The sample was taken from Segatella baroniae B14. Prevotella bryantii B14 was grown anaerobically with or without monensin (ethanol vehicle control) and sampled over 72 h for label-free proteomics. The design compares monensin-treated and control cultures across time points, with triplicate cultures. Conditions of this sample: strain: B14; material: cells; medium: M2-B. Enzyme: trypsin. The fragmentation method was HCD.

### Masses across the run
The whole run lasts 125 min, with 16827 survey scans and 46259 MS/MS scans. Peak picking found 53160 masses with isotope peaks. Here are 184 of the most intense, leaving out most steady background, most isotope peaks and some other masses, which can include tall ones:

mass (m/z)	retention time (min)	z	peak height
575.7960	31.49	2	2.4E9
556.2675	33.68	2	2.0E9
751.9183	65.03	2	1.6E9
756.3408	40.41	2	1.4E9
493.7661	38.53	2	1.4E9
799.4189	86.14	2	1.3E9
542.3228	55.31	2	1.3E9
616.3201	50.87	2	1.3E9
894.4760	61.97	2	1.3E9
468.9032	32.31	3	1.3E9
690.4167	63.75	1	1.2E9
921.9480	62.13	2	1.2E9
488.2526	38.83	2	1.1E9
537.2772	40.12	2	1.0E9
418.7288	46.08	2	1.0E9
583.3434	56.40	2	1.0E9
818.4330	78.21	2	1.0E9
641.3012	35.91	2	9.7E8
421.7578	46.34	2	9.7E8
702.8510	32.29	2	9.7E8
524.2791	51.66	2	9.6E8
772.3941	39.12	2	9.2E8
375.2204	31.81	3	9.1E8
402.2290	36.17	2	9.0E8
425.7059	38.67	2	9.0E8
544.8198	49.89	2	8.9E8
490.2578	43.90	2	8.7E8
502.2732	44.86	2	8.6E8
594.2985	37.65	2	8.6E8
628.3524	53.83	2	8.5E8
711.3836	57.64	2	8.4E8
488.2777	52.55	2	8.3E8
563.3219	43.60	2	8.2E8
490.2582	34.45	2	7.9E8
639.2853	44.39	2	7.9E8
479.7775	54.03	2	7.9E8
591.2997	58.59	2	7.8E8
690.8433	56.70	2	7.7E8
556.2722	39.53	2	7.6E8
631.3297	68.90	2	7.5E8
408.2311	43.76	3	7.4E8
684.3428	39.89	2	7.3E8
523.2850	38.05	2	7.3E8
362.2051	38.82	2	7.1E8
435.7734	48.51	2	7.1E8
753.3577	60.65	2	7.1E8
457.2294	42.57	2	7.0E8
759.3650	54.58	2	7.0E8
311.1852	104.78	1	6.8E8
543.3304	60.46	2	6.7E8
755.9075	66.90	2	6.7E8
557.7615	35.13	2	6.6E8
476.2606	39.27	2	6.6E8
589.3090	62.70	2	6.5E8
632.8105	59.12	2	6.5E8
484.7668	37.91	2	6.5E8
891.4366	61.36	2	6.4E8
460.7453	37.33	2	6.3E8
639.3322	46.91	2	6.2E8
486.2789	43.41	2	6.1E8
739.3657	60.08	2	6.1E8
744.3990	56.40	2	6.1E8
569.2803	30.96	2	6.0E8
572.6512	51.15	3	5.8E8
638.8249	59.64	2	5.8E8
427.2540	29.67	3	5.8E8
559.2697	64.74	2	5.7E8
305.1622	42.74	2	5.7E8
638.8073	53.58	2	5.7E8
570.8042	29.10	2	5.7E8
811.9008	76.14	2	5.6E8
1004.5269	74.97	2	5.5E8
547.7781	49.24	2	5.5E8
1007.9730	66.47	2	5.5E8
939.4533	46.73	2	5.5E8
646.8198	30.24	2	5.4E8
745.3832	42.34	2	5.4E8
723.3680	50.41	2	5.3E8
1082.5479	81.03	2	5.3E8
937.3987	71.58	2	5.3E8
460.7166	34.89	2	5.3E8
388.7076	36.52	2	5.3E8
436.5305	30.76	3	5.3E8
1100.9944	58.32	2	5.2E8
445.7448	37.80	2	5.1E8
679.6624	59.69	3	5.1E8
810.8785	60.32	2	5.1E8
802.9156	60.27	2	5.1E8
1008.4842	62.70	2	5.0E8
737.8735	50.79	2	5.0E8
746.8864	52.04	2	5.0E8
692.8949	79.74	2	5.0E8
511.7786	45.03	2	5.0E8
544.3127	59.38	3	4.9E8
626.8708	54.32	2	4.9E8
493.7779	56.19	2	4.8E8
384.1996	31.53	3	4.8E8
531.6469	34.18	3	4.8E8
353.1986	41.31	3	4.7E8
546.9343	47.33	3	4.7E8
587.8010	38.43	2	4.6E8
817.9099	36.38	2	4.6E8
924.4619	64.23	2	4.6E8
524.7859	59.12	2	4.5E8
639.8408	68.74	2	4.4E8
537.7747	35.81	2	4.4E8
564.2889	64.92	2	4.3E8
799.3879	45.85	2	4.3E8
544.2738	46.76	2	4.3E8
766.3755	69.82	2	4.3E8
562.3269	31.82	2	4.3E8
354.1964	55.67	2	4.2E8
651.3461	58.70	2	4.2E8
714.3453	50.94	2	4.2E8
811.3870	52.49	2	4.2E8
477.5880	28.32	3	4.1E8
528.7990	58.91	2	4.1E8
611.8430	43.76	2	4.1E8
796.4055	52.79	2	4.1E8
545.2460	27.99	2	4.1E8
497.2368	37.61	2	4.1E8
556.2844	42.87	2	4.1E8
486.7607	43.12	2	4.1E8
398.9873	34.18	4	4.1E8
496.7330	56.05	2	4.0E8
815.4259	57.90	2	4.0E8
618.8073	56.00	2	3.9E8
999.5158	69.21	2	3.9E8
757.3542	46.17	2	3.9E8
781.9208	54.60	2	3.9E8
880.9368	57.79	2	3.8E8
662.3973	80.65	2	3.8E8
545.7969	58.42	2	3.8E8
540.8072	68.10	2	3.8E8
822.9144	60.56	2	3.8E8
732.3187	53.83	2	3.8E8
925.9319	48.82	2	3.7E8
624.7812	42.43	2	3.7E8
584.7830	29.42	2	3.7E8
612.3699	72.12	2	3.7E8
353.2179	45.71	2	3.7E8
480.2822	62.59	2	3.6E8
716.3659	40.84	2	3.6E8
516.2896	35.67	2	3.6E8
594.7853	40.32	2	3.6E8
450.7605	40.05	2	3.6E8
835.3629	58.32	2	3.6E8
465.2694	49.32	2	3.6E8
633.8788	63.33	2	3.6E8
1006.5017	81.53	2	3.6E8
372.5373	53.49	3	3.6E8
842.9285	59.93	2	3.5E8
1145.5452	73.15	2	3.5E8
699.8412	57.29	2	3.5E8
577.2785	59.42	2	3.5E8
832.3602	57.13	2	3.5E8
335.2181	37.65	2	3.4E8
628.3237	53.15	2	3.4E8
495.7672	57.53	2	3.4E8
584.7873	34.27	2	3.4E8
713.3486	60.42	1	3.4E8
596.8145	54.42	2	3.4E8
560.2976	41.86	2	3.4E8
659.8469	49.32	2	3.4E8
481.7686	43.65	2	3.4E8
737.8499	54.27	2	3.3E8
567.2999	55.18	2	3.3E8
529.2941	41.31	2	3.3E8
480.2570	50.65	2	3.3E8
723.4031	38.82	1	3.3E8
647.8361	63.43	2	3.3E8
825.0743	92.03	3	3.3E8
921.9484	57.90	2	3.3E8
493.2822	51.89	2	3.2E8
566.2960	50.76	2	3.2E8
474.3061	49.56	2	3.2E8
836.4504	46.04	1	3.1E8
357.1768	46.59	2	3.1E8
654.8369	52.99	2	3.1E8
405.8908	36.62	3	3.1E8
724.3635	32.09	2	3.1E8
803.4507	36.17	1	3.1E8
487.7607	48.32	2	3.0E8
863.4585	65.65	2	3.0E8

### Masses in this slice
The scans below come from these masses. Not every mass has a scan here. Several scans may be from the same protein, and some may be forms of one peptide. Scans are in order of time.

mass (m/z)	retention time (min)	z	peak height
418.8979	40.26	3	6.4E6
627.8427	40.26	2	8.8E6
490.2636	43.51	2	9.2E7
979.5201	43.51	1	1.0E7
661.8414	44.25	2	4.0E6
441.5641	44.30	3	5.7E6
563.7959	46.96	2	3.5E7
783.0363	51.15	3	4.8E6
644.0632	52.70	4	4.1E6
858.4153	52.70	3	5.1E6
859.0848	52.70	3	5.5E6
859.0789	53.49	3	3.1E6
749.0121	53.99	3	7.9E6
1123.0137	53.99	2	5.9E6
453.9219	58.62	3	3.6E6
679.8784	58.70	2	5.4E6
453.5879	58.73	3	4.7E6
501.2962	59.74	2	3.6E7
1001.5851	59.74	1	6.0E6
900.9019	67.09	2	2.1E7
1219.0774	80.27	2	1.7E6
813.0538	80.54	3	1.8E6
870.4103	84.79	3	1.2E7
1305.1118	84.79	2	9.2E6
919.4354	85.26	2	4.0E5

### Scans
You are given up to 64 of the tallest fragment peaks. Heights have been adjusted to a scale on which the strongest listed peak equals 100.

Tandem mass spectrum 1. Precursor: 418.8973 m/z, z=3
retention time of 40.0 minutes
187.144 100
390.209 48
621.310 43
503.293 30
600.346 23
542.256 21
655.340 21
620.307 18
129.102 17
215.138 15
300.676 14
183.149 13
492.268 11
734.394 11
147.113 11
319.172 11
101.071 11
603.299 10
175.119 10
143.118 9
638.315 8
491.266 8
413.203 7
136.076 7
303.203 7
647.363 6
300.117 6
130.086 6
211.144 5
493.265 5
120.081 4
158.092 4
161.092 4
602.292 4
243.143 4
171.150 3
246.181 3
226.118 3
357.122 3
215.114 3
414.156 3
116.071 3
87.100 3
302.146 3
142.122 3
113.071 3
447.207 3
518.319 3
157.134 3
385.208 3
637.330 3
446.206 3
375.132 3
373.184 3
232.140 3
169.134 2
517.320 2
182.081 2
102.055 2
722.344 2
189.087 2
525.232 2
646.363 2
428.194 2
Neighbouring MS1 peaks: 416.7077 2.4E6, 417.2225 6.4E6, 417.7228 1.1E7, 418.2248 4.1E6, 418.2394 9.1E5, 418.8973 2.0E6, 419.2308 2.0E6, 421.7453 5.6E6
Assignments: 175.119 [y1]; 232.140 [y2]; 319.172 [y3]; 390.209 [y4]; 503.293 [y5]; 600.346 [y6]; 300.676 [y6²⁺]; 243.143 [b2]; 542.256 [b5]; 655.340 [b6]; 158.092 [y1-NH3]; 215.114 [y2-NH3]; 302.146 [y3-NH3]; 373.184 [y4-NH3]; 226.118 [b2-NH3]; 113.071 [b2-H2O²⁺]; 525.232 [b5-NH3]; 637.330 [b6-H2O]; 638.315 [b6-NH3]; 300.117 [internal PSD]; 413.203 [internal PSDL]
ID: KNPSDLPLASGR
Est. probability: 0.99

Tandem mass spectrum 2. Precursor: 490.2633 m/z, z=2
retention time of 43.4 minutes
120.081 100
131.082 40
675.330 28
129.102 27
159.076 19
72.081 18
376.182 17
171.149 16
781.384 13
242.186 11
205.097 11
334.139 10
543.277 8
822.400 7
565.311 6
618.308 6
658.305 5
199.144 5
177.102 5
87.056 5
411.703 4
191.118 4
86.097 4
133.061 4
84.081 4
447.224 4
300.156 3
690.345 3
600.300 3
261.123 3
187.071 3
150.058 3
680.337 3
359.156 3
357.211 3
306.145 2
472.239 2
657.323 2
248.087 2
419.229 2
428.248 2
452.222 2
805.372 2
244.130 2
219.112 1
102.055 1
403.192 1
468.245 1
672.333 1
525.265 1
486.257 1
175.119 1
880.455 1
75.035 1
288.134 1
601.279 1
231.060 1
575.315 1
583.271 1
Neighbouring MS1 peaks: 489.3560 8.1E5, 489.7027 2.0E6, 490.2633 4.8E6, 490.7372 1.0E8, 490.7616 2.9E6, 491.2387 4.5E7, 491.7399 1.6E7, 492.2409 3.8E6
Assignments: 175.119 [y1]; 452.222 [y3]; 565.311 [y4]; 680.337 [y5]; 781.384 [y6]; 880.455 [y7]; 199.144 [b2]; 171.149 [a2]; 72.081 [Imm-V]; 86.097 [Imm-L/I]; 87.056 [Imm-N]
ID: VVTDLNYR
Est. probability: 0.99

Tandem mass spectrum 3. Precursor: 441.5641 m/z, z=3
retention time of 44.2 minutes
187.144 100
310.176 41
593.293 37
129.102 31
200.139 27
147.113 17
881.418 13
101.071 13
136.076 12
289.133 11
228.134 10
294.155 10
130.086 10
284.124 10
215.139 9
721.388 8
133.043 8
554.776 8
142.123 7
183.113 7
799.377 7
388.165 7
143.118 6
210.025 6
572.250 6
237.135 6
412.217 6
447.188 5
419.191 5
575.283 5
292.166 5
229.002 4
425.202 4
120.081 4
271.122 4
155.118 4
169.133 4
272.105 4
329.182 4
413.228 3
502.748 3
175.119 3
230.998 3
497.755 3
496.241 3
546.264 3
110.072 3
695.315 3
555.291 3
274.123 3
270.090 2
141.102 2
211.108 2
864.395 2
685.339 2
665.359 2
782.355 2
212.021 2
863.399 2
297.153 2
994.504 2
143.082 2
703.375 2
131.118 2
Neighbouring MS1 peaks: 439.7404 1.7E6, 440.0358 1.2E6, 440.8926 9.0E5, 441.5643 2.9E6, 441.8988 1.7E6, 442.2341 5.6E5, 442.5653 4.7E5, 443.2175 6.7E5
Assignments: 147.113 [y1]; 310.176 [y2]; 425.202 [y3]; 496.241 [y4]; 593.293 [y5]; 297.153 [y5²⁺]; 721.388 [y6]; 881.418 [y7]; 994.504 [y8]; 497.755 [y8²⁺]; 554.776 [y9²⁺]; 215.139 [b2]; 329.182 [b3]; 129.102 [y1-H2O]; 130.086 [y1-NH3]; 292.166 [y2-H2O]; 575.283 [y5-H2O]; 703.375 [y6-H2O]; 864.395 [y7-NH3]; 546.264 [y9-NH3²⁺]; 187.144 [a2]; 200.139 [internal IN-CO]; 228.134 [internal IN]; 274.123 [internal LC[+57.0215]]; 284.124 [internal PAD]; 289.133 [internal C[+57.0215]K]; 388.165 [internal NLC[+57.0215]]; 412.217 [internal KPAD]; 447.188 [internal PADY]; 133.043 [Imm-C(cam)]; 136.076 [Imm-Y]
ID: TINLC[+57.0215]KPADYK
Est. probability: 0.99

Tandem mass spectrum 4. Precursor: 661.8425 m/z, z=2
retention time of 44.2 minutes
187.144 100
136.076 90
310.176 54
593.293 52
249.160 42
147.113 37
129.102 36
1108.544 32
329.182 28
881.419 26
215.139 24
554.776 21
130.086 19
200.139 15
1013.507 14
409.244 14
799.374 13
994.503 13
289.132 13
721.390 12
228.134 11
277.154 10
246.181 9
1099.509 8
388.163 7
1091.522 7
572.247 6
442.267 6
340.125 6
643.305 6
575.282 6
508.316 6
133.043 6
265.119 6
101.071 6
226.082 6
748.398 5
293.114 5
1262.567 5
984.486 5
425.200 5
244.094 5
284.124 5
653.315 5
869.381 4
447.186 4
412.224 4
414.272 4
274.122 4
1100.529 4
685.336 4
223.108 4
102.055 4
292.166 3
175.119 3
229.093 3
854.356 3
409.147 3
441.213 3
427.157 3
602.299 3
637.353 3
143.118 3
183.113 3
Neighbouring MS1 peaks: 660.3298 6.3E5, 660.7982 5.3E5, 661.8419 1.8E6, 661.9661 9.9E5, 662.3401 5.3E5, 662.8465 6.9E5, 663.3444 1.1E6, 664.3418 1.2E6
The same neutral mass as scan 3, at another charge and at about the same time. Recurring here: that scan's y1, y2, y3, y5, y6, y7, y8 and y9²⁺.
Assignments: 147.113 [y1]; 310.176 [y2]; 425.200 [y3]; 593.293 [y5]; 721.390 [y6]; 881.419 [y7]; 441.213 [y7²⁺]; 994.503 [y8]; 1108.544 [y9]; 554.776 [y9²⁺]; 215.139 [b2]; 329.182 [b3]; 442.267 [b4]; 602.299 [b5]; 1013.507 [b9]; 129.102 [y1-H2O]; 130.086 [y1-NH3]; 292.166 [y2-H2O]; 575.282 [y5-H2O]; 1091.522 [y9-NH3]; 187.144 [a2]; 414.272 [a4]; 200.139 [internal IN-CO]; 228.134 [internal IN]; 274.122 [internal LC[+57.0215]]; 284.124 [internal PAD]; 289.132 [internal C[+57.0215]K]; 388.163 [internal NLC[+57.0215]]; 447.186 [internal PADY]; 133.043 [Imm-C(cam)]; 136.076 [Imm-Y]
ID: TINLC[+57.0215]KPADYK
Est. probability: 0.99

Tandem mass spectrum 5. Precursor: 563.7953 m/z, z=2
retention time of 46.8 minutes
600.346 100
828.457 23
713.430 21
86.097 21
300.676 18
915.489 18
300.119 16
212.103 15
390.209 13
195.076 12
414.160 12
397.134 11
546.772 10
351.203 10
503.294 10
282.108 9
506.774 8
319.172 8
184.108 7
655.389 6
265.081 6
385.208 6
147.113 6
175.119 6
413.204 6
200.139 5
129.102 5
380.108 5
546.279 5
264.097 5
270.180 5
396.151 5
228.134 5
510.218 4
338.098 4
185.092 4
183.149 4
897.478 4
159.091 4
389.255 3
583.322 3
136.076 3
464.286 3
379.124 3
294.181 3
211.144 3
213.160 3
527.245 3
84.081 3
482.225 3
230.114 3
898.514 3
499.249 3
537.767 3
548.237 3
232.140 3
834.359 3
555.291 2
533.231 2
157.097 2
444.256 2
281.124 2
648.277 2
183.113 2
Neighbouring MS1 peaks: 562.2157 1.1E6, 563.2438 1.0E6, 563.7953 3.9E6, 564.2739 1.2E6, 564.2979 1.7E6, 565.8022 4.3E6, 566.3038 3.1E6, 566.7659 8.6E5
Compared with scan 1, this peptide measures about 128.09 Da lighter. Recurring here: scan 1's y1, y2, y3, y4, y5, y6 and y6²⁺. Moved by the same mass: scan 1's b5 to 414.160 (b4 here), b6 to 527.245 (b5 here).
Assignments: 175.119 [y1]; 232.140 [y2]; 319.172 [y3]; 390.209 [y4]; 503.294 [y5]; 600.346 [y6]; 300.676 [y6²⁺]; 713.430 [y7]; 828.457 [y8]; 915.489 [y9]; 506.774 [y10²⁺]; 212.103 [b2]; 414.160 [b4]; 527.245 [b5]; 583.322 [y6-NH3]; 897.478 [y9-H2O]; 195.076 [b2-NH3]; 281.124 [b3-H2O]; 282.108 [b3-NH3]; 396.151 [b4-H2O]; 397.134 [b4-NH3]; 510.218 [b5-NH3]; 184.108 [a2]; 499.249 [a5]; 157.097 [internal PS-CO]; 183.149 [internal LP-CO]; 185.092 [internal PS]; 211.144 [internal LP]; 300.119 [internal PSD]; 413.204 [internal PSDL]; 86.097 [Imm-L/I]
ID: NPSDLPLASGR
Est. probability: 0.99

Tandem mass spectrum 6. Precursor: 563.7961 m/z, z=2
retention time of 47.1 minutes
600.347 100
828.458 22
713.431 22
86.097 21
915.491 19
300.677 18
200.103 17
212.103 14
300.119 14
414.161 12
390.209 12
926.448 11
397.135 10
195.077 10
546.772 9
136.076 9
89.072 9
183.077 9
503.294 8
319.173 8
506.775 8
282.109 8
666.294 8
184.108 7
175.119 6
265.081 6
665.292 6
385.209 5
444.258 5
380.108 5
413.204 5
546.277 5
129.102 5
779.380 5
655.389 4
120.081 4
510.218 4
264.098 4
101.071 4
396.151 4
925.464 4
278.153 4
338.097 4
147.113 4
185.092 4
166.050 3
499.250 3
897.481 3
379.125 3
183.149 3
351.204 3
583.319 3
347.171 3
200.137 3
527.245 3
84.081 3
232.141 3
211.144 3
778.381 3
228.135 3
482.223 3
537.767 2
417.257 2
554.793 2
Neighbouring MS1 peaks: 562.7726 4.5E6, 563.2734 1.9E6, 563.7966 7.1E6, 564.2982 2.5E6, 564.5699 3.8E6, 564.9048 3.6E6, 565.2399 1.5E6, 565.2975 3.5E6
Same precursor as scan 5 and at about the same time. The peaks in common include scan 5's y4, y5, y6, y6²⁺, y7, y8, y9 and y10²⁺.
Assignments: 175.119 [y1]; 232.141 [y2]; 319.173 [y3]; 390.209 [y4]; 503.294 [y5]; 600.347 [y6]; 300.677 [y6²⁺]; 713.431 [y7]; 828.458 [y8]; 915.491 [y9]; 506.775 [y10²⁺]; 212.103 [b2]; 414.161 [b4]; 527.245 [b5]; 583.319 [y6-NH3]; 897.481 [y9-H2O]; 195.077 [b2-NH3]; 282.109 [b3-NH3]; 396.151 [b4-H2O]; 397.135 [b4-NH3]; 510.218 [b5-NH3]; 184.108 [a2]; 499.250 [a5]; 554.793 [precursor-H2O²⁺]; 183.149 [internal LP-CO]; 185.092 [internal PS]; 211.144 [internal LP]; 300.119 [internal PSD]; 413.204 [internal PSDL]; 86.097 [Imm-L/I]
ID: NPSDLPLASGR
Est. probability: 0.99

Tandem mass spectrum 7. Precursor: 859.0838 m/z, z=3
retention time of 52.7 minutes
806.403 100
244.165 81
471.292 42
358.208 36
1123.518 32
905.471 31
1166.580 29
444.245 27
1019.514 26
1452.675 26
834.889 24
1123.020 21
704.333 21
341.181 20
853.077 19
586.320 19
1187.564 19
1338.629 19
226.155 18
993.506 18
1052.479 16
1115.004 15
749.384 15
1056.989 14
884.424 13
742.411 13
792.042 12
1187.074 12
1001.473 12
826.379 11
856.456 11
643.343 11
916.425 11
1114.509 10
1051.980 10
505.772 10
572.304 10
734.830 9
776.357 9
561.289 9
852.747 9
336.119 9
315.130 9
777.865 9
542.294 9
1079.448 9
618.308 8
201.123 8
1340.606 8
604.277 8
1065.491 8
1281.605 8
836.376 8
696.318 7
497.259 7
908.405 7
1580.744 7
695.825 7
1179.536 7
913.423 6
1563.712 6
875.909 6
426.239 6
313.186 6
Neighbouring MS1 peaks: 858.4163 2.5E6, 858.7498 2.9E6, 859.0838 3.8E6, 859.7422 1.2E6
Assignments: 244.165 [y2]; 358.208 [y3]; 471.292 [y4]; 586.320 [y5]; 749.384 [y6]; 806.403 [y7]; 905.471 [y8]; 1019.514 [y9]; 1166.580 [y10]; 1281.605 [y11]; 1338.629 [y12]; 1452.675 [y13]; 1580.744 [y14]; 916.425 [y16²⁺]; 1001.473 [y18²⁺]; 1123.020 [y20²⁺]; 1187.074 [y21²⁺]; 201.123 [b2]; 444.245 [b4]; 572.304 [b5]; 643.343 [b6]; 742.411 [b7]; 856.456 [b8]; 993.506 [b9]; 497.259 [b9²⁺]; 561.289 [b10²⁺]; 618.308 [b11²⁺]; 704.333 [b13²⁺]; 777.865 [b14²⁺]; 834.889 [b15²⁺]; 884.424 [b16²⁺]; 1051.980 [b19²⁺]; 226.155 [y2-H2O]; 341.181 [y3-NH3]; 1563.712 [y14-NH3]; 1056.989 [y19-NH3²⁺]; 1114.509 [y20-NH3²⁺]; 426.239 [b4-H2O]; 695.825 [b13-NH3²⁺]; 826.379 [b15-NH3²⁺]; 875.909 [b16-NH3²⁺]; 852.747 [precursor-NH3³⁺]; 315.130 [internal DQA]; 336.119 [internal GYD]; 853.077 [precursor-NH3³⁺ iso1]; 1052.479 [b19²⁺ iso1]; 1115.004 [y20-NH3²⁺ iso1]; 1123.518 [y20²⁺ iso1]
ID: SLKDQAVNHQNGDFNVGYDINPK with an M+2 precursor
Est. probability: 0.99

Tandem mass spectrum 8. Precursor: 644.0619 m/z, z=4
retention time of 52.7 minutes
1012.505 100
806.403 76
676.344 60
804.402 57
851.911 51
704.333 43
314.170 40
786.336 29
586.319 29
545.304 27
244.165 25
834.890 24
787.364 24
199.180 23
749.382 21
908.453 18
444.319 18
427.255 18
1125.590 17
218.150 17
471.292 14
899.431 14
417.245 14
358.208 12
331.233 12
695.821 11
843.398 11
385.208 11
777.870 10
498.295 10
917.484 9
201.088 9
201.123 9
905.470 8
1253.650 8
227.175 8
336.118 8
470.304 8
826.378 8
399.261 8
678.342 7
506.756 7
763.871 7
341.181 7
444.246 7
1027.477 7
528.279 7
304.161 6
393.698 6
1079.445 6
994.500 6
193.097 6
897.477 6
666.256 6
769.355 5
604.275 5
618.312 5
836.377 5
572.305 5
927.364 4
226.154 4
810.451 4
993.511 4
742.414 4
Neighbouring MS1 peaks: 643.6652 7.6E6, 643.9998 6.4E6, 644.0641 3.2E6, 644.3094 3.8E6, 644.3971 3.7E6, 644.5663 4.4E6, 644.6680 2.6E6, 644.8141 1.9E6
Assignments: 244.165 [y2]; 358.208 [y3]; 471.292 [y4]; 586.319 [y5]; 749.382 [y6]; 806.403 [y7]; 905.470 [y8]; 201.123 [b2]; 444.246 [b4]; 572.305 [b5]; 742.414 [b7]; 993.511 [b9]; 618.312 [b11²⁺]; 704.333 [b13²⁺]; 777.870 [b14²⁺]; 834.890 [b15²⁺]; 226.154 [y2-H2O]; 341.181 [y3-NH3]; 695.821 [b13-NH3²⁺]; 769.355 [b14-NH3²⁺]; 826.378 [b15-NH3²⁺]; 336.118 [internal GYD]
ID: SLKDQAVNHQNGDFNVGYDINPK
Est. probability: 0.99

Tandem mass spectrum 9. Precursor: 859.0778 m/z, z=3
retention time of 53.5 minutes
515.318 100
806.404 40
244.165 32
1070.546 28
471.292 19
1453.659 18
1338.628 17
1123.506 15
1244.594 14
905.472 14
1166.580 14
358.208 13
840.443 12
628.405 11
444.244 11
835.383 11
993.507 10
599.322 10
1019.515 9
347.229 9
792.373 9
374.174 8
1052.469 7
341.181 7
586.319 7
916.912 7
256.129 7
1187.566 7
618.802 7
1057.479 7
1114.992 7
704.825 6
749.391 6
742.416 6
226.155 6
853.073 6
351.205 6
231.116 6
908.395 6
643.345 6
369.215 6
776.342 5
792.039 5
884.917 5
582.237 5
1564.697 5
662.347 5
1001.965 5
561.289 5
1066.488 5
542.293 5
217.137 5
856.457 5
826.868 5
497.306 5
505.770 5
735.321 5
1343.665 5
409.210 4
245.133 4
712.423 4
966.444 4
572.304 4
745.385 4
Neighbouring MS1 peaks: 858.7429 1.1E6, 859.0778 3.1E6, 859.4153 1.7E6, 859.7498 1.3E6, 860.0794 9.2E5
Assignments: 244.165 [y2]; 358.208 [y3]; 471.292 [y4]; 586.319 [y5]; 806.404 [y7]; 905.472 [y8]; 1019.515 [y9]; 1166.580 [y10]; 1338.628 [y12]; 1453.659 [y13]; 916.912 [y16²⁺]; 966.444 [y17²⁺]; 1001.965 [y18²⁺]; 1123.506 [y20²⁺]; 1187.566 [y21²⁺]; 792.039 [y21³⁺]; 444.244 [b4]; 572.304 [b5]; 643.345 [b6]; 742.416 [b7]; 856.457 [b8]; 993.507 [b9]; 561.289 [b10²⁺]; 618.802 [b11²⁺]; 704.825 [b13²⁺]; 835.383 [b15²⁺]; 884.917 [b16²⁺]; 1052.469 [b19²⁺]; 226.155 [y2-H2O]; 341.181 [y3-NH3]; 1564.697 [y14-NH3]; 908.395 [y16-NH3²⁺]; 1057.479 [y19-NH3²⁺]; 1114.992 [y20-NH3²⁺]; 826.868 [b15-NH3²⁺]; 853.073 [precursor-NH3³⁺]; 792.373 [y21³⁺ iso1]
ID: SLKDQAVNHQN[+0.9840]GDFNVGYDINPK with an M+1 precursor
Est. probability: 0.90

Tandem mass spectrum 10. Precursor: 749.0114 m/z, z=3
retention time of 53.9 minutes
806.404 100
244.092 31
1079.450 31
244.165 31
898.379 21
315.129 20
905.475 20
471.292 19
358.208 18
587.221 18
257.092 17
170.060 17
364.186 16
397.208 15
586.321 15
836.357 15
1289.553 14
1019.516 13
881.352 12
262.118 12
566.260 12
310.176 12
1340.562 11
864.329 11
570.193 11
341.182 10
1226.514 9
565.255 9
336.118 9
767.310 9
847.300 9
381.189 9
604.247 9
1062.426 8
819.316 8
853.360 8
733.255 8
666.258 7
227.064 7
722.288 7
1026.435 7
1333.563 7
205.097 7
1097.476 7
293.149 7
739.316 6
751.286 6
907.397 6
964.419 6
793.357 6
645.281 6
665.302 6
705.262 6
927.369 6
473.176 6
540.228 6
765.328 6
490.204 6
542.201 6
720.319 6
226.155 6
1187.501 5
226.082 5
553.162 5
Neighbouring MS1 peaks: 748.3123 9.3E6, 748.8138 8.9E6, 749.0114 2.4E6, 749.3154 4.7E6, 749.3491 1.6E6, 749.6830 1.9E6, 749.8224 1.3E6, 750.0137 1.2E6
Compared with scan 8, this peptide measures about 328.21 Da lighter. Recurring here: that scan's y2, y3, y4, y5, y7 and y8. Shifted by that mass, divided by the ion's charge: scan 8's b5 to 244.092 (b2 here), b9 to 665.302 (b6 here), b13²⁺ to 540.228 (b10²⁺ here).
Assignments: 244.165 [y2]; 358.208 [y3]; 471.292 [y4]; 586.321 [y5]; 806.404 [y7]; 905.475 [y8]; 1019.516 [y9]; 244.092 [b2]; 315.129 [b3]; 665.302 [b6]; 793.357 [b7]; 907.397 [b8]; 964.419 [b9]; 1079.450 [b10]; 540.228 [b10²⁺]; 1226.514 [b11]; 1340.562 [b12]; 720.319 [b13²⁺]; 226.155 [y2-H2O]; 341.182 [y3-NH3]; 226.082 [b2-H2O]; 227.064 [b2-NH3]; 1062.426 [b10-NH3]; 262.118 [internal FN]; 336.118 [internal GYD]
ID: DQAVNHQNGDFNVGYDINPK
Est. probability: 0.99

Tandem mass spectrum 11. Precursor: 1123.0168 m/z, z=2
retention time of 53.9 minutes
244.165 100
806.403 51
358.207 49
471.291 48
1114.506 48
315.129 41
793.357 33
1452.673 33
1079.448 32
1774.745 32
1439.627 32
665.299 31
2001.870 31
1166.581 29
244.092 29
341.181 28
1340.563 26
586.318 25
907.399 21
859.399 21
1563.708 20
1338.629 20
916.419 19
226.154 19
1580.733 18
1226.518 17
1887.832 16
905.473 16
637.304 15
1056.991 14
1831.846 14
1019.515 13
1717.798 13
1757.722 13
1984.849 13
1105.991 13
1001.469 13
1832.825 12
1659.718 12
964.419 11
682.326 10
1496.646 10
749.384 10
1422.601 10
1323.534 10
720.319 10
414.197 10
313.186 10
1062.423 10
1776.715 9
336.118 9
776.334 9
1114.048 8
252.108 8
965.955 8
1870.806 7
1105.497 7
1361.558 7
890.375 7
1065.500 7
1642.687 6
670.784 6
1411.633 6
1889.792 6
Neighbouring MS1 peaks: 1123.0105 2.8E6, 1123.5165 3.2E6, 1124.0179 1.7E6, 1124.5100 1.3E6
The same neutral mass as scan 10, in a different charge state and at about the same time. Shared peaks include scan 10's b13²⁺, y2, y3, y4, y5, y7, y8 and y9.
Assignments: 244.165 [y2]; 358.207 [y3]; 471.291 [y4]; 586.318 [y5]; 749.384 [y6]; 806.403 [y7]; 905.473 [y8]; 1019.515 [y9]; 1166.581 [y10]; 1338.629 [y12]; 1452.673 [y13]; 1580.733 [y14]; 1717.798 [y15]; 859.399 [y15²⁺]; 1831.846 [y16]; 916.419 [y16²⁺]; 965.955 [y17²⁺]; 1001.469 [y18²⁺]; 1065.500 [y19²⁺]; 244.092 [b2]; 315.129 [b3]; 414.197 [b4]; 665.299 [b6]; 793.357 [b7]; 907.399 [b8]; 964.419 [b9]; 1079.448 [b10]; 1226.518 [b11]; 1340.563 [b12]; 670.784 [b12²⁺]; 1439.627 [b13]; 720.319 [b13²⁺]; 1496.646 [b14]; 1659.718 [b15]; 1774.745 [b16]; 1887.832 [b17]; 2001.870 [b18]; 226.154 [y2-H2O]; 341.181 [y3-NH3]; 1563.708 [y14-NH3]; 1056.991 [y19-NH3²⁺]; 776.334 [b7-NH3]; 890.375 [b8-NH3]; 1062.423 [b10-NH3]; 1323.534 [b12-NH3]; 1422.601 [b13-NH3]; 1642.687 [b15-NH3]; 1757.722 [b16-NH3]; 1870.806 [b17-NH3]; 1984.849 [b18-NH3]; 637.304 [a6]; 1411.633 [a13]; 1114.506 [precursor-NH3²⁺]; 252.108 [internal NH]; 336.118 [internal GYD]
ID: DQAVNHQNGDFNVGYDINPK
Est. probability: 0.99

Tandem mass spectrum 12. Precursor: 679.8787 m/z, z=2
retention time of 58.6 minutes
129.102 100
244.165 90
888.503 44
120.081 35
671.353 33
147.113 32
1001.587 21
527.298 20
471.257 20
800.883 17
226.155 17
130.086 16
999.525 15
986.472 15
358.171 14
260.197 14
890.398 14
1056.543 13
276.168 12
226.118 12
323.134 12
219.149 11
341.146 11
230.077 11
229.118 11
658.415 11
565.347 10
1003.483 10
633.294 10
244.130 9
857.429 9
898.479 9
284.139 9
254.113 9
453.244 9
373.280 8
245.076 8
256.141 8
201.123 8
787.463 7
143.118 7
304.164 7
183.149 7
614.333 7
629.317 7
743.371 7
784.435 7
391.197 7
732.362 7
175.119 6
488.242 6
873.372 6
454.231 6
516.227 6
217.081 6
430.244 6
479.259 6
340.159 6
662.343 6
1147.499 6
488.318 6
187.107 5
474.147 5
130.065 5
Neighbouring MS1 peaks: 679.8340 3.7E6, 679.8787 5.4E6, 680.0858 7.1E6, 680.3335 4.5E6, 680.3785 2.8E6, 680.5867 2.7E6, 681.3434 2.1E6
Assignments: 147.113 [y1]; 260.197 [y2]; 373.280 [y3]; 658.415 [y6]; 787.463 [y7]; 888.503 [y8]; 1001.587 [y9]; 565.347 [y10²⁺]; 230.077 [b2]; 358.171 [b3]; 471.257 [b4]; 986.472 [b9]; 129.102 [y1-H2O]; 130.086 [y1-NH3]; 340.159 [b3-H2O]; 341.146 [b3-NH3]; 453.244 [b4-H2O]; 454.231 [b4-NH3]
ID: NDKITEGIDILK
Est. probability: 0.99
Likely also present: FKDVNNDGIIDENDKTNIGSPWPK, 4+, precursor 679.83. Ions: 244.165 [y2]; 276.168 [b2]; 391.197 [b3]; 430.244 [y3]; 527.298 [y4]; 614.333 [y5]; 671.353 [y6]; 784.435 [y7]; 890.398 [b8]; 898.479 [y8]; 999.525 [y9]; 1003.483 [b9]

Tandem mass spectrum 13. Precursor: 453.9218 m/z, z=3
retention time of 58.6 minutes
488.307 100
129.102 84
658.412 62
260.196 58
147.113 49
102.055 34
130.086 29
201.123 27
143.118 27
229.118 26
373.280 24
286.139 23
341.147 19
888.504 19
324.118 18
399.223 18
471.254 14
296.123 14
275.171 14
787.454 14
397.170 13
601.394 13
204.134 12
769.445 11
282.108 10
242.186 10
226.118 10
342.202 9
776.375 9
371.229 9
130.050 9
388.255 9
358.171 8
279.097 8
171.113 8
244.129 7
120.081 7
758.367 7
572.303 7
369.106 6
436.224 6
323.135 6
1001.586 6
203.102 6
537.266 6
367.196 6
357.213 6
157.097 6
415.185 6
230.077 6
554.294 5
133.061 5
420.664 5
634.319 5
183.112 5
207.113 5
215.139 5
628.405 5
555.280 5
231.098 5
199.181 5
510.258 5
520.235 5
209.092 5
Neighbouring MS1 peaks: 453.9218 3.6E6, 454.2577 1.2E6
Assignments: 147.113 [y1]; 260.196 [y2]; 373.280 [y3]; 488.307 [y4]; 601.394 [y5]; 658.412 [y6]; 787.454 [y7]; 888.504 [y8]; 1001.586 [y9]; 230.077 [b2]; 358.171 [b3]; 471.254 [b4]; 572.303 [b5]; 758.367 [b7]; 436.224 [b8²⁺]; 129.102 [y1-H2O]; 130.086 [y1-NH3]; 242.186 [y2-H2O]; 769.445 [y7-H2O]; 341.147 [b3-NH3]; 554.294 [b5-H2O]; 555.280 [b5-NH3]; 143.118 [internal GI-CO]; 171.113 [internal GI]; 201.123 [internal ID-CO]; 203.102 [internal TE-CO]; 215.139 [internal IT]; 229.118 [internal ID]; 231.098 [internal TE]; 244.129 [internal DK]; 286.139 [internal GID]; 342.202 [internal IDI]; 357.213 [internal DKI]; 399.223 [internal GIDI]; 415.185 [internal EGID]; 102.055 [Imm-E]
ID: NDKITEGIDILK with an M+1 precursor
Est. probability: 0.99

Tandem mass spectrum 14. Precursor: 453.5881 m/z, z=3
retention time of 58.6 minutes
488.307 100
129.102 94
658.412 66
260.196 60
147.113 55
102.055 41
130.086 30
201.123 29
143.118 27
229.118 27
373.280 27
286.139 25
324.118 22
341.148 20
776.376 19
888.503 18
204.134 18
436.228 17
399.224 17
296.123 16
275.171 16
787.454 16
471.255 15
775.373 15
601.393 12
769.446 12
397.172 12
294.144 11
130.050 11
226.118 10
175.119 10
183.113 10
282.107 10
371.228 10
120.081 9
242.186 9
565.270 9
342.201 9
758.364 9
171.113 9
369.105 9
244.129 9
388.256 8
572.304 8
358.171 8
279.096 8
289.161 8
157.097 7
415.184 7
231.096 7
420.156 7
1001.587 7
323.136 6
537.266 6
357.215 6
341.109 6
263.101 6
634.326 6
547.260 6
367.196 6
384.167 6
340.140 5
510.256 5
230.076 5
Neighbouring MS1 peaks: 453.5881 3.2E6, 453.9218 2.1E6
Same neutral mass as scan 12, at another charge and at about the same time. Recurring here: that scan's b4, y1, y2, y3, y6, y7, y8 and y9.
Assignments: 147.113 [y1]; 260.196 [y2]; 373.280 [y3]; 488.307 [y4]; 601.393 [y5]; 658.412 [y6]; 787.454 [y7]; 888.503 [y8]; 1001.587 [y9]; 230.076 [b2]; 358.171 [b3]; 471.255 [b4]; 572.304 [b5]; 758.364 [b7]; 436.228 [b8²⁺]; 129.102 [y1-H2O]; 130.086 [y1-NH3]; 242.186 [y2-H2O]; 769.446 [y7-H2O]; 341.148 [b3-NH3]; 143.118 [internal GI-CO]; 171.113 [internal GI]; 201.123 [internal ID-CO]; 229.118 [internal ID]; 231.096 [internal TE]; 244.129 [internal DK]; 286.139 [internal GID]; 342.201 [internal IDI]; 357.215 [internal DKI]; 399.224 [internal GIDI]; 415.184 [internal EGID]; 102.055 [Imm-E]
ID: NDKITEGIDILK
Est. probability: 0.99

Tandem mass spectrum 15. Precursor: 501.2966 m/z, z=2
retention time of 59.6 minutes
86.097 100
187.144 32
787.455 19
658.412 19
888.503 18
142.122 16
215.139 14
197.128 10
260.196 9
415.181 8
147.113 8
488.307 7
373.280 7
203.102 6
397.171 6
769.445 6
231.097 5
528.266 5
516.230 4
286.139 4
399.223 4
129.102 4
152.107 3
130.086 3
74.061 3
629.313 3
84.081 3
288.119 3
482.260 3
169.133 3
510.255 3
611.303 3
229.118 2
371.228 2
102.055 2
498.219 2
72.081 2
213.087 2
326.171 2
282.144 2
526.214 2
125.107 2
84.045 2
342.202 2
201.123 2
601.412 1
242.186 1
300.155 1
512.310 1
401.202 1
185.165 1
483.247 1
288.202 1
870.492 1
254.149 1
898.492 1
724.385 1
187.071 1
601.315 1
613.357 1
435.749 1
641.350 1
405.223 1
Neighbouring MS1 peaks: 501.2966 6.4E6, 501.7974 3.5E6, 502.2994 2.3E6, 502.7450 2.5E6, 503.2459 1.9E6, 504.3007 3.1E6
Against scan 14, the neutral mass is about 357.16 Da lighter. Recurring here: scan 14's y1, y2, y3, y4, y6, y7 and y8. Moved by the same mass: that scan's b5 to 215.139 (b2 here), b7 to 401.202 (b4 here).
Assignments: 147.113 [y1]; 260.196 [y2]; 373.280 [y3]; 488.307 [y4]; 658.412 [y6]; 787.455 [y7]; 888.503 [y8]; 215.139 [b2]; 401.202 [b4]; 629.313 [b6]; 129.102 [y1-H2O]; 130.086 [y1-NH3]; 242.186 [y2-H2O]; 769.445 [y7-H2O]; 870.492 [y8-H2O]; 435.749 [y8-H2O²⁺]; 197.128 [b2-H2O]; 326.171 [b3-H2O]; 611.303 [b6-H2O]; 724.385 [b7-H2O]; 187.144 [a2]; 601.315 [a6]; 187.071 [internal EG]; 201.123 [internal ID-CO]; 203.102 [internal TE-CO]; 213.087 [internal TE-H2O]; 229.118 [internal ID]; 231.097 [internal TE]; 282.144 [internal EGI-H2O]; 286.139 [internal GID]; 288.119 [internal TEG]; 300.155 [internal EGI]; 342.202 [internal IDI]; 399.223 [internal GIDI]; 415.181 [internal EGID]; 74.061 [Imm-T]; 84.045 [Imm-E-H2O]; 84.081 [Imm-K-NH3]; 86.097 [Imm-L/I]; 102.055 [Imm-E]
ID: ITEGIDILK
Est. probability: 0.99

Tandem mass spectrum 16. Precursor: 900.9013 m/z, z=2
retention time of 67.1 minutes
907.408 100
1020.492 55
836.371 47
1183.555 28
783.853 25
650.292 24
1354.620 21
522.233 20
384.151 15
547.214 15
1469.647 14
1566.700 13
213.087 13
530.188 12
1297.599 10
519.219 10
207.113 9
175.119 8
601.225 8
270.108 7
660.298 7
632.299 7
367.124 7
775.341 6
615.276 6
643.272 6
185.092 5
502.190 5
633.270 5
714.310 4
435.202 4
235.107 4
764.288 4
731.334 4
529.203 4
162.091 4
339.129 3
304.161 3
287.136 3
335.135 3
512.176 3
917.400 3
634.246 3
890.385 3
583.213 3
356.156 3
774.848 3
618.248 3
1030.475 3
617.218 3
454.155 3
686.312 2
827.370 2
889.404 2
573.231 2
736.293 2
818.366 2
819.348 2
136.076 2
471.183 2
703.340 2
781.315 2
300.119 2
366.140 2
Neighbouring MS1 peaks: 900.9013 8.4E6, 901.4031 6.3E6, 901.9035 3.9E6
Assignments: 175.119 [y1]; 304.161 [y2]; 435.202 [y3]; 522.233 [y4]; 650.292 [y5]; 836.371 [y6]; 907.408 [y7]; 1020.492 [y8]; 1183.555 [y9]; 1297.599 [y10]; 1354.620 [y11]; 1469.647 [y12]; 1566.700 [y13]; 783.853 [y13²⁺]; 827.370 [y14²⁺]; 235.107 [b2]; 618.248 [b6]; 781.315 [b7]; 287.136 [y2-NH3]; 633.270 [y5-NH3]; 818.366 [y6-H2O]; 819.348 [y6-NH3]; 889.404 [y7-H2O]; 890.385 [y7-NH3]; 774.848 [y13-H2O²⁺]; 775.341 [y13-NH3²⁺]; 601.225 [b6-NH3]; 764.288 [b7-NH3]; 207.113 [a2]; 185.092 [internal SP]; 213.087 [internal PD]; 270.108 [internal PDG]; 300.119 [internal SPD]; 335.135 [internal GNY]; 384.151 [internal PDGN]; 547.214 [internal PDGNY]; 660.298 [internal PDGNYI]; 136.076 [Imm-Y]
ID: FSPDGNYIAWQSMER
Est. probability: 0.99

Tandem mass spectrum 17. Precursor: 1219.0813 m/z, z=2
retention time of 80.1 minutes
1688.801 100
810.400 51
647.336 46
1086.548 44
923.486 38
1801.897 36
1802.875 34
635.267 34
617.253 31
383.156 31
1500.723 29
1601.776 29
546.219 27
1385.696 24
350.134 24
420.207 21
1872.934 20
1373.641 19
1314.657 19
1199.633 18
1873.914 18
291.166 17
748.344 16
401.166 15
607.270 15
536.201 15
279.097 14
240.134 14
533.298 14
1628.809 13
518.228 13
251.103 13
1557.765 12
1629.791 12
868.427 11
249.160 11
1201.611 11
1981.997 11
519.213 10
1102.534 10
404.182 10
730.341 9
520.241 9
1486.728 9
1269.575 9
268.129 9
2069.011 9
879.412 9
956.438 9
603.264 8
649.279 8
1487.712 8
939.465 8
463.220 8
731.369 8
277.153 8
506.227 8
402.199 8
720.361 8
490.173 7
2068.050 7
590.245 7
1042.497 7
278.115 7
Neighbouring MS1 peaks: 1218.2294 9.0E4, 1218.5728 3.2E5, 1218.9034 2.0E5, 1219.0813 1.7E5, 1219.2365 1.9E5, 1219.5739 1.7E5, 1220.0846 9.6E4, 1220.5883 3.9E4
Assignments: 291.166 [y3]; 420.207 [y4]; 533.298 [y5]; 647.336 [y6]; 810.400 [y7]; 923.486 [y8]; 1086.548 [y9]; 1199.633 [y10]; 1314.657 [y11]; 1385.696 [y12]; 1500.723 [y13]; 1601.776 [y14]; 1688.801 [y15]; 1801.897 [y16]; 1872.934 [y17]; 401.166 [b4]; 635.267 [b6]; 748.344 [b7]; 402.199 [y4-H2O]; 268.129 [b3-H2O]; 383.156 [b4-H2O]; 546.219 [b5-H2O]; 617.253 [b6-H2O]; 730.341 [b7-H2O]; 607.270 [a6]; 720.361 [a7]; 249.160 [internal IY-CO]; 251.103 [internal DY-CO]; 277.153 [internal IY]; 278.115 [internal YN]; 279.097 [internal DY]; 350.134 [internal DYA]; 463.220 [internal DYAI]; 520.241 [internal YNIE]
ID: EGVDYAISTDADIYLYNIESGK with an M+1 precursor
Est. probability: 0.99

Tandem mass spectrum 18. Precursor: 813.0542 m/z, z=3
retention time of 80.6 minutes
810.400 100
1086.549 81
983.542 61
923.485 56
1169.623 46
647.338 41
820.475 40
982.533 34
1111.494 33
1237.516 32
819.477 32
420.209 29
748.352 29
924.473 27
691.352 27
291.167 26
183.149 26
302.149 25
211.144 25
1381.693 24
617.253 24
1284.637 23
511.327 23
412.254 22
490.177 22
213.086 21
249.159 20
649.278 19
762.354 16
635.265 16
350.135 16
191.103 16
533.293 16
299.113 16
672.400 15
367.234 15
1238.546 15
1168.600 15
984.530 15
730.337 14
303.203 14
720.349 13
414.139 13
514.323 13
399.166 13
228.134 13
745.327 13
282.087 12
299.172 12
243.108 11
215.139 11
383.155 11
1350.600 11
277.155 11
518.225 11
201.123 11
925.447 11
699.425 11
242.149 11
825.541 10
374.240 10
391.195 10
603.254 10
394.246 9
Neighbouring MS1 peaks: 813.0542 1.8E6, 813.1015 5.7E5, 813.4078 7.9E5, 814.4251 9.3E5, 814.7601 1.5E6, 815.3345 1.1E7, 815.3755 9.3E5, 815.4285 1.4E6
Assignments: 291.167 [y3]; 420.209 [y4]; 533.293 [y5]; 647.338 [y6]; 810.400 [y7]; 923.485 [y8]; 1086.549 [y9]; 635.265 [b6]; 748.352 [b7]; 1237.516 [b12]; 1350.600 [b13]; 383.155 [b4-H2O]; 617.253 [b6-H2O]; 730.337 [b7-H2O]; 350.135 [internal DYA]; 391.195 [internal LYN]
ID: EGVDYAISTDADIYLYNIESGK with an M+1 precursor
Est. probability: 0.90

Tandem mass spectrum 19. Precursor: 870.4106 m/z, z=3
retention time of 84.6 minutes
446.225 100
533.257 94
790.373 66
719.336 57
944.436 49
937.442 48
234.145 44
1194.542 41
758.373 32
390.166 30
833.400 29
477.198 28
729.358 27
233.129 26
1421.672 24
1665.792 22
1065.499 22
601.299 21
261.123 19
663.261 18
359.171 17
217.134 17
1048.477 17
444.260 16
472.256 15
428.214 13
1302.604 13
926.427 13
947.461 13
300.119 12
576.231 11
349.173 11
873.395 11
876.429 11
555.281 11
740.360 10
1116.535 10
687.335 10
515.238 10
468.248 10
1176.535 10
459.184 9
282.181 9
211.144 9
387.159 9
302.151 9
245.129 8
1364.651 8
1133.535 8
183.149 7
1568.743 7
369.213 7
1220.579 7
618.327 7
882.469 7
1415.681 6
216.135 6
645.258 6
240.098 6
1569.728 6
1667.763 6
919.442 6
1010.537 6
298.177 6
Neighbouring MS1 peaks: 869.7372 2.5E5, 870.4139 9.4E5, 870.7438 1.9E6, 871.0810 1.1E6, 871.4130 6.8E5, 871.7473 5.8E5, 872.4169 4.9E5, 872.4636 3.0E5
Assignments: 234.145 [y2]; 349.173 [y3]; 446.225 [y4]; 533.257 [y5]; 719.336 [y6]; 790.373 [y7]; 937.442 [y8]; 1065.499 [y9]; 1194.542 [y10]; 1364.651 [y12]; 1421.672 [y13]; 1568.743 [y14]; 1665.792 [y15]; 833.400 [y15²⁺]; 576.231 [b5]; 663.261 [b6]; 873.395 [b8]; 944.436 [b9]; 1302.604 [b13]; 1415.681 [b14]; 216.135 [y2-H2O]; 428.214 [y4-H2O]; 1048.477 [y9-NH3]; 1176.535 [y10-H2O]; 645.258 [b6-H2O]; 926.427 [b9-H2O]; 183.149 [internal PL-CO]; 211.144 [internal PL]; 217.134 [internal PF-CO]; 233.129 [internal PY-CO]; 245.129 [internal PF]; 261.123 [internal PY]; 282.181 [internal PLA]; 298.177 [internal SPL]; 300.119 [internal SPD]; 302.151 [internal PFG]; 359.171 [internal PFGG]; 369.213 [internal SPLA]; 390.166 [internal EPY]; 472.256 [internal PFGGI]; 477.198 [internal PYES]; 601.299 [internal PFGGIE]; 687.335 [internal PYESPL]
ID: GEPYESPLAPFGGIEQFAWSPDSK
Est. probability: 0.99

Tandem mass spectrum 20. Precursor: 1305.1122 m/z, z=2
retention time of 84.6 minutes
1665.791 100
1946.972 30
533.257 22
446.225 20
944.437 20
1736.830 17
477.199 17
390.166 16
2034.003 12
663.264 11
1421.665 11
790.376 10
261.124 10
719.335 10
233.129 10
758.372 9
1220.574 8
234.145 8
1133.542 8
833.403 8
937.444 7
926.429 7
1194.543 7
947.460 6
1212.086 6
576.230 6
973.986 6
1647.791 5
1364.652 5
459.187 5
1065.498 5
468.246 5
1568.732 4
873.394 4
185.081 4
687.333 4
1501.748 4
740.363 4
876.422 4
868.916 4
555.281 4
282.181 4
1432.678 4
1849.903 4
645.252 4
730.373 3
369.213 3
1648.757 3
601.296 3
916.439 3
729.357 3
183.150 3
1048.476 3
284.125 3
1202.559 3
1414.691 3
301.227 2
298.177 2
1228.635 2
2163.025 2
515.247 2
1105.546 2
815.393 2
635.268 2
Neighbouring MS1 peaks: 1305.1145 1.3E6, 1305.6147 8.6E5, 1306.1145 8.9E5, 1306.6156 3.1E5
Same neutral mass as scan 19, at another charge and at about the same time. The peaks in common include scan 19's y8, y9, y10, y12, y13, y14, y15 and y15²⁺.
Assignments: 234.145 [y2]; 446.225 [y4]; 533.257 [y5]; 719.335 [y6]; 790.376 [y7]; 937.444 [y8]; 1065.498 [y9]; 1194.543 [y10]; 1364.652 [y12]; 1421.665 [y13]; 1568.732 [y14]; 1665.791 [y15]; 833.403 [y15²⁺]; 1736.830 [y16]; 868.916 [y16²⁺]; 1849.903 [y17]; 1946.972 [y18]; 973.986 [y18²⁺]; 2034.003 [y19]; 2163.025 [y20]; 1212.086 [y22²⁺]; 284.125 [b3]; 576.230 [b5]; 663.264 [b6]; 873.394 [b8]; 944.437 [b9]; 515.247 [y5-H2O]; 1048.476 [y9-NH3]; 1647.791 [y15-H2O]; 1648.757 [y15-NH3]; 645.252 [b6-H2O]; 926.429 [b9-H2O]; 635.268 [a6]; 916.439 [a9]; 233.129 [internal PY-CO]; 261.124 [internal PY]; 282.181 [internal PLA]; 298.177 [internal SPL]; 369.213 [internal SPLA]; 390.166 [internal EPY]; 477.199 [internal PYES]; 601.296 [internal PFGGIE]; 687.333 [internal PYESPL]
ID: GEPYESPLAPFGGIEQFAWSPDSK
Est. probability: 0.99

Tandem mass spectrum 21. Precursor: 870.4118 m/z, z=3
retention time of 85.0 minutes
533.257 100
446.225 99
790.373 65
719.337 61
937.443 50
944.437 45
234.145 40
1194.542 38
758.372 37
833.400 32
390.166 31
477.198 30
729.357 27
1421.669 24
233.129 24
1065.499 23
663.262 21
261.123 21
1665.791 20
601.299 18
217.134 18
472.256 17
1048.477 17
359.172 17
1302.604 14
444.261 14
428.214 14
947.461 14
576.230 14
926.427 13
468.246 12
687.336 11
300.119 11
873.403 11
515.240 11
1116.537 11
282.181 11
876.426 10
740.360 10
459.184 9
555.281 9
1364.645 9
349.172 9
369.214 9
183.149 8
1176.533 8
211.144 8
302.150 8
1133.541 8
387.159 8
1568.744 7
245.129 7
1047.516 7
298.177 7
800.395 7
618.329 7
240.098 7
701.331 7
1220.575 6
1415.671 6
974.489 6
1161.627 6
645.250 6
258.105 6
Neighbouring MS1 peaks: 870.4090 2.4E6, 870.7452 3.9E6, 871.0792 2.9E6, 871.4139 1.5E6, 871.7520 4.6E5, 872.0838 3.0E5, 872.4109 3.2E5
The same precursor as scan 19 and at about the same time. Shared peaks include scan 19's y8, y9, y10, y12, y13, y14, y15 and y15²⁺.
Assignments: 234.145 [y2]; 349.172 [y3]; 446.225 [y4]; 533.257 [y5]; 719.337 [y6]; 790.373 [y7]; 937.443 [y8]; 1065.499 [y9]; 1194.542 [y10]; 1364.645 [y12]; 1421.669 [y13]; 1568.744 [y14]; 1665.791 [y15]; 833.400 [y15²⁺]; 576.230 [b5]; 663.262 [b6]; 873.403 [b8]; 944.437 [b9]; 1302.604 [b13]; 428.214 [y4-H2O]; 701.331 [y6-H2O]; 1048.477 [y9-NH3]; 1176.533 [y10-H2O]; 645.250 [b6-H2O]; 926.427 [b9-H2O]; 183.149 [internal PL-CO]; 211.144 [internal PL]; 217.134 [internal PF-CO]; 233.129 [internal PY-CO]; 245.129 [internal PF]; 261.123 [internal PY]; 282.181 [internal PLA]; 298.177 [internal SPL]; 300.119 [internal SPD]; 302.150 [internal PFG]; 359.172 [internal PFGG]; 369.214 [internal SPLA]; 390.166 [internal EPY]; 472.256 [internal PFGGI]; 477.198 [internal PYES]; 601.299 [internal PFGGIE]; 687.336 [internal PYESPL]
ID: GEPYESPLAPFGGIEQFAWSPDSK
Est. probability: 0.99

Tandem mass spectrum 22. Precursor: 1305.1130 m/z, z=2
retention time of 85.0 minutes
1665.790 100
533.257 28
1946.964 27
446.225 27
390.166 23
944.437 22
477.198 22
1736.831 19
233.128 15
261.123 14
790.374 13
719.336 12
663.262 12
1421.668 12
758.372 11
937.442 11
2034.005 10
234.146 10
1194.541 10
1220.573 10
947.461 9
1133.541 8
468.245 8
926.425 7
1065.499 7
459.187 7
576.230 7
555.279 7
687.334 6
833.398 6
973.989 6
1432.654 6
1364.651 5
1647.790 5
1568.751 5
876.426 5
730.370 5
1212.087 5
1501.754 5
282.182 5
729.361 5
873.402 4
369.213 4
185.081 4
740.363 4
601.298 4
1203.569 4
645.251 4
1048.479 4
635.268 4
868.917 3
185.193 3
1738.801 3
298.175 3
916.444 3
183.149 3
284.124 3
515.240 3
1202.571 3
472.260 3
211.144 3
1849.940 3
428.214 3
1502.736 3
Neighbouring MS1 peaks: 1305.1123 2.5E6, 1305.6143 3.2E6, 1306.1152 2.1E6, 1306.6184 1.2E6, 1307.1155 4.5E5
Same neutral mass as scan 19, at another charge and at about the same time. Recurring here: that scan's y8, y9, y10, y12, y13, y14, y15 and y15²⁺.
Assignments: 234.146 [y2]; 446.225 [y4]; 533.257 [y5]; 719.336 [y6]; 790.374 [y7]; 937.442 [y8]; 1065.499 [y9]; 1194.541 [y10]; 1364.651 [y12]; 1421.668 [y13]; 1568.751 [y14]; 1665.790 [y15]; 833.398 [y15²⁺]; 1736.831 [y16]; 868.917 [y16²⁺]; 1946.964 [y18]; 973.989 [y18²⁺]; 2034.005 [y19]; 1212.087 [y22²⁺]; 284.124 [b3]; 576.230 [b5]; 663.262 [b6]; 873.402 [b8]; 944.437 [b9]; 428.214 [y4-H2O]; 1048.479 [y9-NH3]; 1647.790 [y15-H2O]; 1203.569 [y22-NH3²⁺]; 645.251 [b6-H2O]; 926.425 [b9-H2O]; 635.268 [a6]; 916.444 [a9]; 183.149 [internal PL-CO]; 211.144 [internal PL]; 233.128 [internal PY-CO]; 261.123 [internal PY]; 282.182 [internal PLA]; 298.175 [internal SPL]; 369.213 [internal SPLA]; 390.166 [internal EPY]; 477.198 [internal PYES]; 601.298 [internal PFGGIE]; 687.334 [internal PYESPL]
ID: GEPYESPLAPFGGIEQFAWSPDSK
Est. probability: 0.99

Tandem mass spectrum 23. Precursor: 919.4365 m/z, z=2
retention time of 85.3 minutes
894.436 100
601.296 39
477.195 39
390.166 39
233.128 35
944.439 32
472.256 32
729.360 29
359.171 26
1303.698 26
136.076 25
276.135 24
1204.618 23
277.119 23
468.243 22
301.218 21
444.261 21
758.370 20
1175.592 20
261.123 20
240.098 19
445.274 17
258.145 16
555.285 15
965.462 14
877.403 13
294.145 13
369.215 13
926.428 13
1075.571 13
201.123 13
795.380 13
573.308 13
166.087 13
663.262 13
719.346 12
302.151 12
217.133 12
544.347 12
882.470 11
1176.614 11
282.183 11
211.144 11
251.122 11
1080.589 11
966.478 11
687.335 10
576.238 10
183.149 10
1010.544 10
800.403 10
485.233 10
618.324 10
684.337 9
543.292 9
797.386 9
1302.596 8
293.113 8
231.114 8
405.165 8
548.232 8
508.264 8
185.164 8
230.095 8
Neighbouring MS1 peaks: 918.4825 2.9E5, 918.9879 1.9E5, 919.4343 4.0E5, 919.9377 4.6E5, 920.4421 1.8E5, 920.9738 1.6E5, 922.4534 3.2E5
Relative to scan 20, the neutral mass is about 771.35 Da lighter. The peaks in common include that scan's b5, b6 and b9. Shifted by that mass: that scan's y8 to 166.087 (y1 here), y9 to 294.145 (y2 here), y14 to 797.386 (y7 here), y15 to 894.436 (y8 here), y16 to 965.462 (y9 here).
Assignments: 166.087 [y1]; 294.145 [y2]; 797.386 [y7]; 894.436 [y8]; 965.462 [y9]; 1175.592 [y11]; 576.238 [b5]; 663.262 [b6]; 944.439 [b9]; 1302.596 [b13]; 276.135 [y2-H2O]; 277.119 [y2-NH3]; 877.403 [y8-NH3]; 926.428 [b9-H2O]; 548.232 [a5]; 282.183 [internal PLA]; 302.151 [internal PFG]; 359.171 [internal PFGG]; 369.215 [internal SPLA]; 390.166 [internal EPY]; 472.256 [internal PFGGI]; 477.195 [internal PYES]; 601.296 [internal PFGGIE]; 687.335 [internal PYESPL]; 136.076 [Imm-Y]
ID: GEPYESPLAPFGGIEQF
Est. probability: 0.99

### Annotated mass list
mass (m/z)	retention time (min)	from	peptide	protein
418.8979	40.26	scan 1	KNPSDLPLASGR	Prolyl oligopeptidase family protein (D8DWZ4)
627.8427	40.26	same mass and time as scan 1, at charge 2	KNPSDLPLASGR	Prolyl oligopeptidase family protein (D8DWZ4)
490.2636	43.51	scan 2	VVTDLNYR	Prolyl oligopeptidase family protein (D8DWZ4)
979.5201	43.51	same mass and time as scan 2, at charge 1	VVTDLNYR	Prolyl oligopeptidase family protein (D8DWZ4)
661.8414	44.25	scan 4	TINLC[+57.0215]KPADYK	Prolyl oligopeptidase family protein (D8DWZ4)
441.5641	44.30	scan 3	TINLC[+57.0215]KPADYK	Prolyl oligopeptidase family protein (D8DWZ4)
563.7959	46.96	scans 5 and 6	NPSDLPLASGR	Prolyl oligopeptidase family protein (D8DWZ4)
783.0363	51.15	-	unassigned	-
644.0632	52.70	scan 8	SLKDQAVNHQNGDFNVGYDINPK	Prolyl oligopeptidase family protein (D8DWZ4)
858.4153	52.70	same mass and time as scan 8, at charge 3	SLKDQAVNHQNGDFNVGYDINPK	Prolyl oligopeptidase family protein (D8DWZ4)
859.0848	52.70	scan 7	SLKDQAVNHQNGDFNVGYDINPK with an M+2 precursor	Prolyl oligopeptidase family protein (D8DWZ4)
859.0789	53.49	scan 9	SLKDQAVNHQN[+0.9840]GDFNVGYDINPK with an M+1 precursor	Prolyl oligopeptidase family protein (D8DWZ4)
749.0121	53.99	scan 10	DQAVNHQNGDFNVGYDINPK	Prolyl oligopeptidase family protein (D8DWZ4)
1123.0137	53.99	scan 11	DQAVNHQNGDFNVGYDINPK	Prolyl oligopeptidase family protein (D8DWZ4)
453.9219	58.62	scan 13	NDKITEGIDILK with an M+1 precursor	Prolyl oligopeptidase family protein (D8DWZ4)
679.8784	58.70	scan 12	NDKITEGIDILK	Prolyl oligopeptidase family protein (D8DWZ4)
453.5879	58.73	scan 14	NDKITEGIDILK	Prolyl oligopeptidase family protein (D8DWZ4)
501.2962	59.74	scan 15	ITEGIDILK	Prolyl oligopeptidase family protein (D8DWZ4)
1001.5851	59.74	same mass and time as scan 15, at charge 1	ITEGIDILK	Prolyl oligopeptidase family protein (D8DWZ4)
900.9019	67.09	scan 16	FSPDGNYIAWQSMER	Prolyl oligopeptidase family protein (D8DWZ4)
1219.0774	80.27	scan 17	EGVDYAISTDADIYLYNIESGK with an M+1 precursor	Prolyl oligopeptidase family protein (D8DWZ4)
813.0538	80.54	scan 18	EGVDYAISTDADIYLYNIESGK with an M+1 precursor	Prolyl oligopeptidase family protein (D8DWZ4)
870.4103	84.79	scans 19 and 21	GEPYESPLAPFGGIEQFAWSPDSK	Prolyl oligopeptidase family protein (D8DWZ4)
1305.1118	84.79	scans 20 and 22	GEPYESPLAPFGGIEQFAWSPDSK	Prolyl oligopeptidase family protein (D8DWZ4)
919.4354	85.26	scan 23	GEPYESPLAPFGGIEQF	Prolyl oligopeptidase family protein (D8DWZ4)

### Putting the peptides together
- Scans 1, 2, 3, 4, 5, 6, 7, 8, 9, 10, 11, 12, 13, 14, 15, 16, 17, 18, 19, 20, 21, 22 and 23: 12 peptides of Prolyl oligopeptidase family protein (PBR_2222, D8DWZ4, Segatella baroniae). These scans cover residues 141-160, 179-214, 224-256 and 265-302 of its 695 residues.